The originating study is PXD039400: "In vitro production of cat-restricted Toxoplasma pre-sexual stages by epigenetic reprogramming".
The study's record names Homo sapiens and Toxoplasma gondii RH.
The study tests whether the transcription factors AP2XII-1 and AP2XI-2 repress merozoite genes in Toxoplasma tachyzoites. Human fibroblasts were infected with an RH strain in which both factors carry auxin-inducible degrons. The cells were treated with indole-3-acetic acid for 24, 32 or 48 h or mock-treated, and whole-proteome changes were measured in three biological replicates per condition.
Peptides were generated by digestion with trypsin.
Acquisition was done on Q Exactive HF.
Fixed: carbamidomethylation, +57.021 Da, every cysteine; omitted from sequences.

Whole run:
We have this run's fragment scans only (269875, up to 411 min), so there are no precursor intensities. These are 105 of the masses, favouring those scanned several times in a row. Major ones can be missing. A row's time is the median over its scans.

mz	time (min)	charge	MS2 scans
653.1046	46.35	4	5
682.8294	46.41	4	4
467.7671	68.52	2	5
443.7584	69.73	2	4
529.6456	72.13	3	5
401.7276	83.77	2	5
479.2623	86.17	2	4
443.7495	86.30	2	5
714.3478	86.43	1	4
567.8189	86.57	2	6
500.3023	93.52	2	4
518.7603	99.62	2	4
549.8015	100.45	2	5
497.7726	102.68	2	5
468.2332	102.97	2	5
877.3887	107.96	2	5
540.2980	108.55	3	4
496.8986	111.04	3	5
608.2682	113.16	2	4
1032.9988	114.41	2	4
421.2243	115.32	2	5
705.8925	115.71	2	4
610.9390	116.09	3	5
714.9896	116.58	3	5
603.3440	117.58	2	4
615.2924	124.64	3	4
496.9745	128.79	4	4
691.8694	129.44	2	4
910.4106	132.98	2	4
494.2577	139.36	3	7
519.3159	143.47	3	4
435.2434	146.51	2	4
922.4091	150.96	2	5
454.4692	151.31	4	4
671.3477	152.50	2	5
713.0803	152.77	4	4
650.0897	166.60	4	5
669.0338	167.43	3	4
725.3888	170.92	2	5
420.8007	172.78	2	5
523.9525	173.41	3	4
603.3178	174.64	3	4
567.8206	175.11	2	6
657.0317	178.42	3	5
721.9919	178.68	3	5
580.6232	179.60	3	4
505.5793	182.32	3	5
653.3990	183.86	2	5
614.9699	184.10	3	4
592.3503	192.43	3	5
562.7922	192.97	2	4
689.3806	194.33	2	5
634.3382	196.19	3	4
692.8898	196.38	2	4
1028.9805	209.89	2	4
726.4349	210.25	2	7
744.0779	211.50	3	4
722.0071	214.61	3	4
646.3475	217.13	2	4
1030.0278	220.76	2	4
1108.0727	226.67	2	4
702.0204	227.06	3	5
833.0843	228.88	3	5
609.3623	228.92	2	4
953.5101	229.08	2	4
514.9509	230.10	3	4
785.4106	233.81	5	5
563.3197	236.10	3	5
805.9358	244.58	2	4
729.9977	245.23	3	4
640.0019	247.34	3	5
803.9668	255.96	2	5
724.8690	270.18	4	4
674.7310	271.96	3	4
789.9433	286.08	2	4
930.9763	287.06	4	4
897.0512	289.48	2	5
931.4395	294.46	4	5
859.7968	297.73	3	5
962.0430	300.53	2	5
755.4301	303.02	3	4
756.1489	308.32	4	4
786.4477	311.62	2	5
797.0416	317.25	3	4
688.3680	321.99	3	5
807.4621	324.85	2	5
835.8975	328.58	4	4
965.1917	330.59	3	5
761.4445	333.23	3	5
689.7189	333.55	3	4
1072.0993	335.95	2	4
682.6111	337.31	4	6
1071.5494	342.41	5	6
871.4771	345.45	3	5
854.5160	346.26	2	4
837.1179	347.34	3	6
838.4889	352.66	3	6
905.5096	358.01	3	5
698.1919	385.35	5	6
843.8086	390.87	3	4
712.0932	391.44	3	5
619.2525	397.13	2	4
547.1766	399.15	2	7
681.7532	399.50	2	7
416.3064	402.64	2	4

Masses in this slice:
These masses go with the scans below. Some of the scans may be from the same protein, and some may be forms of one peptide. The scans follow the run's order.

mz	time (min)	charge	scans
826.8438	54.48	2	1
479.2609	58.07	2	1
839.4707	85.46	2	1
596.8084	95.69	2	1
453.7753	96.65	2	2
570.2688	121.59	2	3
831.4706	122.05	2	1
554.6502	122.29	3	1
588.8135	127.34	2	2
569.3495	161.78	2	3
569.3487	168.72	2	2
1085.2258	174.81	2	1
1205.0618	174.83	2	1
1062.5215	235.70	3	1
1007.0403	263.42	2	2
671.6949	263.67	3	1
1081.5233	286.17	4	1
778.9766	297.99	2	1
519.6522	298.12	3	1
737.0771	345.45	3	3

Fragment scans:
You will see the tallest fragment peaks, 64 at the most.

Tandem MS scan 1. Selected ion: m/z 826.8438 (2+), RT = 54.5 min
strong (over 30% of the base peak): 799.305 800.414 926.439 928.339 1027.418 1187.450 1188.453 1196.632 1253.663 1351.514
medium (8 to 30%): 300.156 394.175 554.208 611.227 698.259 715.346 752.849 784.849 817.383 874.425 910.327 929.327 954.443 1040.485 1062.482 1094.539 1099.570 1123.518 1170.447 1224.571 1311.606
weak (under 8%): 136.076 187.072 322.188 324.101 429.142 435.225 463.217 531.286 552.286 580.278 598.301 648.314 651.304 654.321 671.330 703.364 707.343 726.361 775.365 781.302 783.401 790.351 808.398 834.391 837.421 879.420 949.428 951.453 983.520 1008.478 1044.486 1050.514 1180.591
Assigned peaks: -
Likeliest peptide: unknown
Some peaks fit a peptide that may have been co-isolated: GELYCVETSGCCSK/2 at m/z 825.34, with b2 at 187.072 | b3 at 300.156 | y3 at 394.175 | b4 at 463.217 | y4 at 554.208 | y5 at 611.227 | y6 at 698.259 | y7 at 799.305 | y9 at 1027.418 | y10 at 1187.450

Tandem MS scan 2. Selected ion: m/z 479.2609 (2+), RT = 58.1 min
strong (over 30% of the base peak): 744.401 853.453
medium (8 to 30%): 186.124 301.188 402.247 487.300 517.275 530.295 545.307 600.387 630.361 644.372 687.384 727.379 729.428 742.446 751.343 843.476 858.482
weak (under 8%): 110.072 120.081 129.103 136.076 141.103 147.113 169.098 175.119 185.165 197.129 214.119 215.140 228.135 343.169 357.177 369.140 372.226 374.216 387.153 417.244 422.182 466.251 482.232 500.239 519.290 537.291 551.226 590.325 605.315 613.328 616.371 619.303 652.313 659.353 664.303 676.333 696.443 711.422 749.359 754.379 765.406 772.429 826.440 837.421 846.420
Assigned peaks: y6 at 744.401 | y6-NH3 at 727.379 | y7 at 843.476 | y3 at 402.247 | y5 at 630.361 | y4 at 517.275 | a2 at 186.124 | y1 at 175.119 | y7-NH3 at 826.440 | internal NL at 228.135 | b2 at 214.119 | y5-NH3 at 613.328
Likeliest peptide: NVNLDLNR
Match confidence: confident
Close rivals: none

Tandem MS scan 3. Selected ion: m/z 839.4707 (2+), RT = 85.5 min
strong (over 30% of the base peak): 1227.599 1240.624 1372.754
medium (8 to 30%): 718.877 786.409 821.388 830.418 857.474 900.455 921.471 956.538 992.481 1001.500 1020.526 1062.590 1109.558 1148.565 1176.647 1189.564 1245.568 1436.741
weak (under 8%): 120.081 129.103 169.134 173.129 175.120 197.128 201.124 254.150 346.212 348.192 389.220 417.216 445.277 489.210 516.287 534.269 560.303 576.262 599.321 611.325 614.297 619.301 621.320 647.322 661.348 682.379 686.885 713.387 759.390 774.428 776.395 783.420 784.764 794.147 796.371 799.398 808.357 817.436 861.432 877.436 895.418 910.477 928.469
Assigned peaks: y11 at 1240.624 | y13-CH4SO at 1372.754 | y13 at 1436.741 | y8 at 921.471 | y8-CH4SO at 857.474 | y13++ at 718.877 | y9-CH4SO at 956.538 | y7 at 774.428 | y6 at 661.348 | y1-H2O at 129.103 | internal PVGY at 417.216 | y5 at 560.303 | internal PVG at 254.150 | y4 at 445.277 | y3 at 346.212
Likeliest peptide: IKPVGYVM[+15.9949]ITDVAQK
Match confidence: confident
Close rivals: none

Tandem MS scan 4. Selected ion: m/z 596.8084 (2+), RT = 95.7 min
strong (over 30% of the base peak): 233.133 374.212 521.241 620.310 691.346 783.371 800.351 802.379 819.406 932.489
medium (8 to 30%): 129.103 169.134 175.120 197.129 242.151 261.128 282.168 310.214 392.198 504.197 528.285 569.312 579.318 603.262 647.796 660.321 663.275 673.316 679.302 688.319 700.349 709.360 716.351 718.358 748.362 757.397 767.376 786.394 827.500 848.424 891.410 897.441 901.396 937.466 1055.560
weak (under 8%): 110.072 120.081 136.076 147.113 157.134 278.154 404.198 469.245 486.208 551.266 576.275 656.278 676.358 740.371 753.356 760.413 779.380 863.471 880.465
Assigned peaks: y8 at 932.489 | y7-NH3 at 802.379 | y6 at 691.346 | y7 at 819.406 | y5 at 620.310 | a2 at 233.133 | y4 at 521.241 | b3 at 374.212 | y3 at 392.198 | b2 at 261.128 | b3-CH4SO at 310.214 | y1-H2O at 129.103 | internal LQ at 242.151 | b2-CH4SO at 197.129 | y1 at 147.113 | y2 at 278.154
Likeliest peptide: M[+15.9949]LLQAVENMK
Match confidence: confident
Close rivals: none

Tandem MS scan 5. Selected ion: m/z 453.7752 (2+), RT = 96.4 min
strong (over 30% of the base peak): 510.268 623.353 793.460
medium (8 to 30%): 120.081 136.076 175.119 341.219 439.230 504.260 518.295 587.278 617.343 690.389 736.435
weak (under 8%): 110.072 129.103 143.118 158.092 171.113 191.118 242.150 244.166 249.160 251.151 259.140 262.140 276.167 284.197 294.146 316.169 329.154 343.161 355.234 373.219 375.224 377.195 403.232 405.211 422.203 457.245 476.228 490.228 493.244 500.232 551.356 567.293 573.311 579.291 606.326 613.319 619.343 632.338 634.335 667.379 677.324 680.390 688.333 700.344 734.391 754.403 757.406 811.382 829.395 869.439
Assigned peaks: y7 at 793.460 | y5 at 623.353 | y4 at 510.268 | y6 at 736.435 | y3 at 439.230 | imm Y at 136.076 | y1 at 175.119 | b3 at 284.197 | y3-NH3 at 422.203 | y2 at 276.167 | y2-NH3 at 259.140 | y4-NH3 at 493.244 | b2 at 171.113 | internal GLLA at 355.234 | y5-NH3 at 606.326 | y1-NH3 at 158.092 | a2 at 143.118
Likeliest peptide: LGLLAYTR
Match confidence: confident
Close rivals: none

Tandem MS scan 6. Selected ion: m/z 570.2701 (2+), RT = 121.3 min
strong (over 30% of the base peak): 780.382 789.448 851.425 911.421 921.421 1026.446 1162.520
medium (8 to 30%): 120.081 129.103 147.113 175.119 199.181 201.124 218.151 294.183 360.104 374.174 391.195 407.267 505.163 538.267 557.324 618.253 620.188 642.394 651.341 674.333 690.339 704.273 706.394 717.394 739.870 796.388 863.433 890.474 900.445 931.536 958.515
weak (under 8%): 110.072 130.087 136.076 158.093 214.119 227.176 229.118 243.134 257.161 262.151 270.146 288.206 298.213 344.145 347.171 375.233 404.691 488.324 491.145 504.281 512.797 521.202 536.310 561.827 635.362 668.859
Assigned peaks: y8 at 1026.446 | y7 at 911.421 | internal DEME at 505.163 | y6 at 796.388 | y3 at 407.267 | imm F at 120.081 | y1-H2O at 129.103 | y2 at 294.183 | internal DDE at 360.104 | a2 at 201.124 | internal MEL at 374.174 | y1 at 147.113 | y4 at 536.310 | b3 at 344.145 | internal DDEM at 491.145 | y1-NH3 at 130.087 | b2 at 229.118
Likeliest peptide: LDDEMELFK
Match confidence: confident
Close rivals: none

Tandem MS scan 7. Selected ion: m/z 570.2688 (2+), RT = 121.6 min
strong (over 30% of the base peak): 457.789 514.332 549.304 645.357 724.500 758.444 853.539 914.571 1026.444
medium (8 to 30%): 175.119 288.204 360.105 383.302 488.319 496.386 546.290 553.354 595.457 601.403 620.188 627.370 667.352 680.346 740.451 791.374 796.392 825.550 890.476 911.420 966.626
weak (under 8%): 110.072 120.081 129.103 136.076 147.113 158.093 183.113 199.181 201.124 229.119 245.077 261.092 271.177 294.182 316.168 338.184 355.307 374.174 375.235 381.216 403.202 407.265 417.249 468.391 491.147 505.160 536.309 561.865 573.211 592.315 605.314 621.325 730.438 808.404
The same precursor as scan 6 and at about the same time. Shared peaks include that scan's b2, y1, y2, y3, y4, y6, y7 and y8.
Assigned peaks: y8 at 1026.444 | y7 at 911.420 | y6 at 796.392 | y5 at 667.352 | y4 at 536.309 | y3 at 407.265 | y2 at 294.182 | a2 at 201.124 | y1-H2O at 129.103 | y1 at 147.113 | imm F at 120.081 | b2 at 229.119
Likeliest peptide: LDDEMELFK
Match confidence: probable
Close rivals: none

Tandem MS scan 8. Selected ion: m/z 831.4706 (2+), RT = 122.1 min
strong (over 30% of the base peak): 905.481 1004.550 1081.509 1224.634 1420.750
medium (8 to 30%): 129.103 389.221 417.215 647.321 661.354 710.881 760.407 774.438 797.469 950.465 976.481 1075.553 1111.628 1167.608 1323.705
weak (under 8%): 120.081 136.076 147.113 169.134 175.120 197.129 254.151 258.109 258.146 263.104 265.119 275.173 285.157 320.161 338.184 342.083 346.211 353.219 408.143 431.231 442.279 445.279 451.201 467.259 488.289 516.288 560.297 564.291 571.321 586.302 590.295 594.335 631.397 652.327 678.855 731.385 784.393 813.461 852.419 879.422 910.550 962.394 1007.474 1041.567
Relative to scan 3, this peptide measures about 16.00 Da lighter. The peaks in common include that scan's y3, y4, y6 and y7. Shifted by that mass, divided by the ion's charge: scan 3's y8 to 905.481, y11 to 1224.634, y13 to 1420.750, y13++ to 710.881.
Assigned peaks: y11 at 1224.634 | y13 at 1420.750 | y8 at 905.481 | y9 at 1004.550 | y7 at 774.438 | y12 at 1323.705 | y6 at 661.354 | y10 at 1167.608 | internal PVGYVM at 647.321 | internal PVGY at 417.215 | y1-H2O at 129.103 | y13++ at 710.881 | internal PVGYV at 516.288 | internal PV-CO at 169.134 | y4 at 445.279 | internal PVG at 254.151 | y3 at 346.211 | internal PV at 197.129 | imm Y at 136.076 | y2-NH3 at 258.146 | internal GYVM at 451.201 | internal VGY at 320.161 | y2 at 275.173 | y1 at 147.113
Likeliest peptide: IKPVGYVMITDVAQK
Match confidence: confident
Close rivals: none

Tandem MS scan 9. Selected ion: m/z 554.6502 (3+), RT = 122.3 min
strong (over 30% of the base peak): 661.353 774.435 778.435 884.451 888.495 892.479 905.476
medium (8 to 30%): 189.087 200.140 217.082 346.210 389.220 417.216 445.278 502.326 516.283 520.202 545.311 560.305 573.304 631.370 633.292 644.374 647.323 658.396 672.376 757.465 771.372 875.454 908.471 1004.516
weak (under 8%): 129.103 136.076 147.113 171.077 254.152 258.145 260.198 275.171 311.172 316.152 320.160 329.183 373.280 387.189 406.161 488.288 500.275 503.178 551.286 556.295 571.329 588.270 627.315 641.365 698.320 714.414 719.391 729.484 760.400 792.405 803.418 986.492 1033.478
Same neutral mass as scan 8, at another charge and at about the same time. The peaks in common include that scan's y1, y2, y3, y4, y6, y7 and y8.
Assigned peaks: y6 at 661.353 | y7 at 774.435 | y8 at 905.476 | b8 at 888.495 | b7 at 757.465 | y5 at 560.305 | internal PVGYV at 516.283 | y4 at 445.278 | b6 at 658.396 | internal PVGY at 417.216 | y3 at 346.210 | internal PVGYVM at 647.323 | y1-H2O at 129.103 | b6-NH3 at 641.365 | y3-NH3 at 329.183 | y2-NH3 at 258.145 | y2 at 275.171 | internal TDVA at 387.189 | internal TDV at 316.152 | imm Y at 136.076 | y1 at 147.113 | internal PVG at 254.152 | internal VGY at 320.160
Likeliest peptide: IKPVGYVMITDVAQK
Match confidence: confident
Close rivals: none

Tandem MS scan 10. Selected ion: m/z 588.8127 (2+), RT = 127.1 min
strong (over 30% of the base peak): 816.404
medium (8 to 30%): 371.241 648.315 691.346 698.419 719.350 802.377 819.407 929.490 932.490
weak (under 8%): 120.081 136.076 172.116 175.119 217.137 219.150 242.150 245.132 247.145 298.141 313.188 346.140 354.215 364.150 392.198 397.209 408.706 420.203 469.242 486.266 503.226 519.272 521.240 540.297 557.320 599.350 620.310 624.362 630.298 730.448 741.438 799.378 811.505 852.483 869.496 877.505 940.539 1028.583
Relative to scan 4, the neutral mass is about 15.99 Da lighter. The peaks in common include that scan's y3, y4, y5, y6, y7 and y8. Shifted by that mass: scan 4's b2 to 245.132.
Assigned peaks: y6 at 691.346 | y7-NH3 at 802.377 | y8 at 932.490 | y7 at 819.407 | a2 at 217.137 | y5 at 620.310 | y4 at 521.240 | y3 at 392.198 | b2 at 245.132 | y4-H2O at 503.226 | internal LQA at 313.188
Likeliest peptide: MLLQAVENMK
Match confidence: confident
Close rivals: none
Probable second peptide in the scan: FVIPAEVMNR/2 at m/z 588.32, with y1 at 175.119 | b2 at 247.145 | y3 at 420.203 | y4 at 519.272 | y5 at 648.315 | y6 at 719.350 | y7 at 816.404 | y8 at 929.490

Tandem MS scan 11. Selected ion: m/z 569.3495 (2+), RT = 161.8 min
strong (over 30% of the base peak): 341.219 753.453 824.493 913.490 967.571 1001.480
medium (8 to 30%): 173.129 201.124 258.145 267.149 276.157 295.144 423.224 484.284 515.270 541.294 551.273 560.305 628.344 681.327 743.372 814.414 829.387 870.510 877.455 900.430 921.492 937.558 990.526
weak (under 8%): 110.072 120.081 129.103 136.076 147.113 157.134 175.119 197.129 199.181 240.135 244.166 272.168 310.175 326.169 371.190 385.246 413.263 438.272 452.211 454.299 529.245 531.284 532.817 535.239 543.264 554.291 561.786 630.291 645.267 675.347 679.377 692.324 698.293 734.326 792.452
Assigned peaks: y8 at 824.493 | y3 at 341.219 | y7 at 753.453 | internal DIPP at 423.224 | b2 at 201.124 | a2 at 173.129 | y4 at 454.299 | y1-H2O at 129.103 | internal DIP at 326.169 | y1 at 147.113 | y2 at 244.166 | b4 at 385.246 | b5-H2O at 438.272
Likeliest peptide: SLIAALDIPPK
Match confidence: confident
Close rivals: none

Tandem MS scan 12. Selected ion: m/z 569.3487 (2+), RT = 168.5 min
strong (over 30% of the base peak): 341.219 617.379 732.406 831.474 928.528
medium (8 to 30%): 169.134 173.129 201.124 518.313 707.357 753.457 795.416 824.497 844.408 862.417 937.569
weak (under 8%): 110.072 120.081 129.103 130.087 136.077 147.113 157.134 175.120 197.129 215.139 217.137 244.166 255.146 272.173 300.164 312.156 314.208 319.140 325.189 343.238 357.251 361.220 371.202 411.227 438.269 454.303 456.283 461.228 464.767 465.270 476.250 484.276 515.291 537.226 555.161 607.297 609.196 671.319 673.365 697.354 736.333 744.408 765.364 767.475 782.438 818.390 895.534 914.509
The same precursor as scan 11, but 7 min later. Shared peaks include that scan's b2, y1, y2, y3, y4, y7 and y8.
Assigned peaks: y3 at 341.219 | y8 at 824.497 | y7 at 753.457 | y9 at 937.569 | a2 at 173.129 | b2 at 201.124 | y2 at 244.166 | y1-H2O at 129.103 | y4 at 454.303 | y1 at 147.113 | b5-H2O at 438.269 | b3 at 314.208 | b5 at 456.283 | y1-NH3 at 130.087
Likeliest peptide: SLIAALDIPPK
Match confidence: confident
Close rivals: none

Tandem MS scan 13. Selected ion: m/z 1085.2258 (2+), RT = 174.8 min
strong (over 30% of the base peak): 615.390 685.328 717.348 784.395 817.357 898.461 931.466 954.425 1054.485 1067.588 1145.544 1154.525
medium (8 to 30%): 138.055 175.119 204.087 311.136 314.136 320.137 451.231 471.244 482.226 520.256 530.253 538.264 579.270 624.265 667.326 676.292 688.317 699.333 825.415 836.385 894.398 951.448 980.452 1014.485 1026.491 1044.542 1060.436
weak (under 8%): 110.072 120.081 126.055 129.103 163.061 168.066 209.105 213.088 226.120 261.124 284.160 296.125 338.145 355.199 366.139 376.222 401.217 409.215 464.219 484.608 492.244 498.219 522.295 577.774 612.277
Assigned peaks: -
Likeliest peptide: no peptide assigned

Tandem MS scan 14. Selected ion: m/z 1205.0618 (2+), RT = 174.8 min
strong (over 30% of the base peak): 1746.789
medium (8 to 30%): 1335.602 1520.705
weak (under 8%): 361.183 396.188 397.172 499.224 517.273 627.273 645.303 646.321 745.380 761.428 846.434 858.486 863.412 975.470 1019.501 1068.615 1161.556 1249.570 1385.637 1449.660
Assigned peaks: y16 at 1746.789 | y14 at 1520.705 | y12 at 1335.602 | y13 at 1449.660 | y10 at 1161.556 | y8 at 846.434 | y9 at 975.470 | b4-NH3 at 397.172 | y5 at 517.273 | y6 at 646.321 | b4-H2O at 396.188 | y7 at 745.380 | y3 at 361.183
Likeliest peptide: QGLDFTPEANSSWETVEGVGER isolated at M+1
Match confidence: confident
Close rivals: none

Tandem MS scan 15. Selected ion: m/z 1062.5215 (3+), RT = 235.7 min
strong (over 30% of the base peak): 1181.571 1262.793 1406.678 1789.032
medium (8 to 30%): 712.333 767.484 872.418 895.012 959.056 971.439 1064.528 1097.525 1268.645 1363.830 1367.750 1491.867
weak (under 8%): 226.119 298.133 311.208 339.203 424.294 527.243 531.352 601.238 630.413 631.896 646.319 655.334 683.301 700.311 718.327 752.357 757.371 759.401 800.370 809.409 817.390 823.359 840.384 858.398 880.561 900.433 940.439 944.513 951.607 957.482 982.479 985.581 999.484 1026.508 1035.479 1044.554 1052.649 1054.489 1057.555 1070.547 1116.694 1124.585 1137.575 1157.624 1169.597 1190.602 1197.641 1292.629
Assigned peaks: y9 at 1181.571 | y11 at 1406.678 | y7 at 971.439 | y5 at 712.333 | y6 at 840.384 | b7 at 759.401 | internal QPI at 339.203 | y10-H2O++ at 646.319 | b11 at 1157.624 | internal PIMQWT at 757.371 | b10 at 1044.554 | y6-NH3 at 823.359 | b10-H2O at 1026.508
Likeliest peptide: LPGYEAKPTSICIADYPQPIMQWTDYK
Match confidence: probable
Close rivals: none

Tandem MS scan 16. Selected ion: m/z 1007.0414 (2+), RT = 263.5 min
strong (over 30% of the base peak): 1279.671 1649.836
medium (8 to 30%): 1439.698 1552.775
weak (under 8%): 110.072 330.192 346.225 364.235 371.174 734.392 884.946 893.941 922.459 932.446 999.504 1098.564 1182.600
Assigned peaks: y13 at 1649.836 | y10 at 1279.671 | y11 at 1439.698 | y12 at 1552.775 | b3 at 364.235 | y14-H2O++ at 884.946 | y7 at 922.459 | y9 at 1182.600 | b3-H2O at 346.225 | b6 at 734.392 | y14++ at 893.941 | internal PLC at 371.174 | imm H at 110.072
Likeliest peptide: LLHPLCPFITEELFQR
Match confidence: probable
Close rivals: none

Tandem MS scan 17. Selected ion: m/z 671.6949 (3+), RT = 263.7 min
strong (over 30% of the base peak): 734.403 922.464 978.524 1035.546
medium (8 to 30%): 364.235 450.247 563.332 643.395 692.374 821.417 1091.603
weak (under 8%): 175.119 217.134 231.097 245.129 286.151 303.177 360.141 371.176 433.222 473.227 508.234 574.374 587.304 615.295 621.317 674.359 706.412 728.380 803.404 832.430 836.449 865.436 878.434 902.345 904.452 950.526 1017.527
Same neutral mass as scan 16, at another charge and at about the same time. The peaks in common include that scan's b3, b6 and y7.
Assigned peaks: y7 at 922.464 | b6 at 734.403 | y8 at 1035.546 | b8 at 978.524 | y6 at 821.417 | y5 at 692.374 | y4 at 563.332 | y3 at 450.247 | b3 at 364.235 | b9 at 1091.603 | a8 at 950.526 | b5 at 574.374 | a6 at 706.412 | y7-H2O at 904.452 | y6-H2O at 803.404 | internal PLC at 371.176 | internal PLCPF at 615.295 | internal PF-CO at 217.134 | y5-H2O at 674.359 | internal HPLC at 508.234 | internal TEE at 360.141 | y3-NH3 at 433.222 | internal ITEE at 473.227 | y1 at 175.119 | y2 at 303.177 | internal PF at 245.129 | internal PLCPFI at 728.380 | internal TE at 231.097 | y2-NH3 at 286.151
Likeliest peptide: LLHPLCPFITEELFQR
Match confidence: confident
Close rivals: none

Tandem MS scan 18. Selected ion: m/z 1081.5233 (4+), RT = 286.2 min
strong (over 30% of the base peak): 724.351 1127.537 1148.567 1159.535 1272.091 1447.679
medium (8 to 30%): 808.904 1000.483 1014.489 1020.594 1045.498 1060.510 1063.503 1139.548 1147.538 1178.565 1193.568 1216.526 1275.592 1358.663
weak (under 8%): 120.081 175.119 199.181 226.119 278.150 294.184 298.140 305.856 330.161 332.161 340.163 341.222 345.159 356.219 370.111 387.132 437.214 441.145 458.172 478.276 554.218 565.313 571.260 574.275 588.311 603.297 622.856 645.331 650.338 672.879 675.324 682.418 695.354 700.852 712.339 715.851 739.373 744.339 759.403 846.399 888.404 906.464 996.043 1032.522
Assigned peaks: y18++ at 1159.535 | y20++ at 1272.091 | y18-CH4SO++ at 1127.537 | b15++ at 808.904 | y9 at 1139.548 | b7 at 759.403 | y11++ at 715.851 | y2 at 294.184 | imm F at 120.081 | internal CIA at 345.159
Likeliest peptide: LPGYEAKPTSICIADYPQPIM[+15.9949]QWTDYKLDDEMELFK isolated at M+1
Match confidence: possible
Close rivals: none

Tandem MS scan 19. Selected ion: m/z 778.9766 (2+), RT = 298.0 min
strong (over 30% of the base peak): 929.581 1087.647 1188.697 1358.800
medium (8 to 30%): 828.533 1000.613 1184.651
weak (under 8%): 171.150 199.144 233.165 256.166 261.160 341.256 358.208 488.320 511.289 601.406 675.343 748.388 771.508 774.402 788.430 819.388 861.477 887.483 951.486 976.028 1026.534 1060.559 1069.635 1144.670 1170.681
Assigned peaks: y12 at 1188.697 | y11 at 1087.647 | y14 at 1358.800 | y9 at 929.581 | y10 at 1000.613 | y8 at 828.533 | y12-H2O at 1170.681 | b3 at 256.166 | y7 at 771.508 | b12 at 1069.635 | a2 at 171.150 | y5 at 601.406 | y4 at 488.320 | b2 at 199.144
Likeliest peptide: VVGITSATGGLLSLLR
Match confidence: confident
Close rivals: none

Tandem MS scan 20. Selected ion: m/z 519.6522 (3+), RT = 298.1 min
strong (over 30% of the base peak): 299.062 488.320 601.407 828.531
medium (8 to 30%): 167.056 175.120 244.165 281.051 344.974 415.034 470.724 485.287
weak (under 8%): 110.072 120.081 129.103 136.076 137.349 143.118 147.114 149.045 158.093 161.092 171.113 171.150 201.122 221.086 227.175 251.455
Same neutral mass as scan 19, in a different charge state and at about the same time. The peaks in common include scan 19's y4, y5 and y8.
Assigned peaks: y5 at 601.407 | y8 at 828.531 | y4 at 488.320 | y1 at 175.120 | internal LL at 227.175 | a2 at 171.150 | internal LS at 201.122 | internal GI-CO at 143.118 | internal GI at 171.113 | y1-NH3 at 158.093
Likeliest peptide: VVGITSATGGLLSLLR
Match confidence: probable
Close rivals: none

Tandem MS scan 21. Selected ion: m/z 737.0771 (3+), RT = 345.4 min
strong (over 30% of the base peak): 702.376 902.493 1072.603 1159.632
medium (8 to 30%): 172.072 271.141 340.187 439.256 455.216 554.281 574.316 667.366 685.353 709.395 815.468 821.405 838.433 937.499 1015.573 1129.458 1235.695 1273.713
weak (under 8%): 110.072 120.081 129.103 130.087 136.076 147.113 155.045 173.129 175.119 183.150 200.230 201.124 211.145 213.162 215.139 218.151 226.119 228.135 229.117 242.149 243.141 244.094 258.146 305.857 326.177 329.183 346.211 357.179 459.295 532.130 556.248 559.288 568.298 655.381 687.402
Assigned peaks: y8 at 902.493 | y11 at 1159.632 | y10 at 1072.603 | y6 at 702.376 | b9 at 937.499 | y5 at 574.316 | y6-NH3 at 685.353 | y7 at 815.468 | internal DPLE at 455.216 | internal IDPL at 439.256 | y9 at 1015.573 | b8 at 838.433 | b8-NH3 at 821.405 | internal PLE at 340.187 | b2 at 172.072 | b3 at 271.141 | b7 at 709.395 | y4 at 459.295 | y3 at 346.211 | internal LQD at 357.179 | y3-NH3 at 329.183 | y2-NH3 at 201.124 | internal PL at 211.145 | internal LQ at 242.149 | internal PL-CO at 183.150 | y1 at 147.113 | y1-H2O at 129.103 | y2 at 218.151 | internal ISG at 258.146 | internal QD at 244.094 | b2-NH3 at 155.045 | y1-NH3 at 130.087 | internal VI at 213.162 | internal ID at 229.117
Likeliest peptide: GNVIDPLEVISGISLQDLQAK
Match confidence: confident
Close rivals: none

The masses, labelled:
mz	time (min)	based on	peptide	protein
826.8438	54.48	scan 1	unknown	-
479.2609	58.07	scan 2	NVNLDLNR	valine--tRNA ligase (A0A0F7UQB9)
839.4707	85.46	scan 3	IKPVGYVM[+15.9949]ITDVAQK	valine--tRNA ligase (A0A0F7UQB9)
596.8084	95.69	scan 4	M[+15.9949]LLQAVENMK	valine--tRNA ligase (A0A0F7UQB9)
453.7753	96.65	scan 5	LGLLAYTR	valine--tRNA ligase (A0A0F7UQB9)
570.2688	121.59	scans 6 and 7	LDDEMELFK	valine--tRNA ligase (A0A0F7UQB9)
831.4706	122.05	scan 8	IKPVGYVMITDVAQK	valine--tRNA ligase (A0A0F7UQB9)
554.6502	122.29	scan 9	IKPVGYVMITDVAQK	valine--tRNA ligase (A0A0F7UQB9)
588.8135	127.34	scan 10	MLLQAVENMK	valine--tRNA ligase (A0A0F7UQB9)
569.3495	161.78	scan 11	SLIAALDIPPK	valine--tRNA ligase (A0A0F7UQB9)
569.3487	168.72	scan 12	SLIAALDIPPK	valine--tRNA ligase (A0A0F7UQB9)
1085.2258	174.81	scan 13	unknown	-
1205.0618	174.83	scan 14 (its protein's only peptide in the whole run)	QGLDFTPEANSSWETVEGVGER isolated at M+1	Major facilitator superfamily domain-containing protein (B9PVH7) (rests on one peptide)
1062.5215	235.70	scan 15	LPGYEAKPTSICIADYPQPIMQWTDYK	valine--tRNA ligase (A0A0F7UQB9)
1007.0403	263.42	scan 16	LLHPLCPFITEELFQR	valine--tRNA ligase (A0A0F7UQB9)
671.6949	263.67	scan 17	LLHPLCPFITEELFQR	valine--tRNA ligase (A0A0F7UQB9)
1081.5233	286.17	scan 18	LPGYEAKPTSICIADYPQPIM[+15.9949]QWTDYKLDDEMELFK isolated at M+1 (uncertain)	valine--tRNA ligase (A0A0F7UQB9), if the peptide is right
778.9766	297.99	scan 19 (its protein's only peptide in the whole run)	VVGITSATGGLLSLLR	Major facilitator superfamily domain-containing protein (B9PVH7) (rests on one peptide)
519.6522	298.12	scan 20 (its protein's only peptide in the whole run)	VVGITSATGGLLSLLR	Major facilitator superfamily domain-containing protein (B9PVH7) (rests on one peptide)
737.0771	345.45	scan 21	GNVIDPLEVISGISLQDLQAK	valine--tRNA ligase (A0A0F7UQB9)

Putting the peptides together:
- Scans 2, 3, 4, 5, 6, 7, 8, 9, 10, 11, 12, 15, 16, 17 and 21: 9 peptides of valine--tRNA ligase (BN1205_056570, A0A0F7UQB9, Toxoplasma gondii). These scans cover residues 750-770, 806-813, 817-824, 992-1043, 1051-1076 and 1195-1204 of its 1209 residues. Scan 18 may belong here too.
- Scans 14, 19 and 20: 2 peptides of Major facilitator superfamily domain-containing protein (BN1205_009580, B9PVH7, Toxoplasma gondii). These scans cover residues 337-358 and 510-525 of its 599 residues.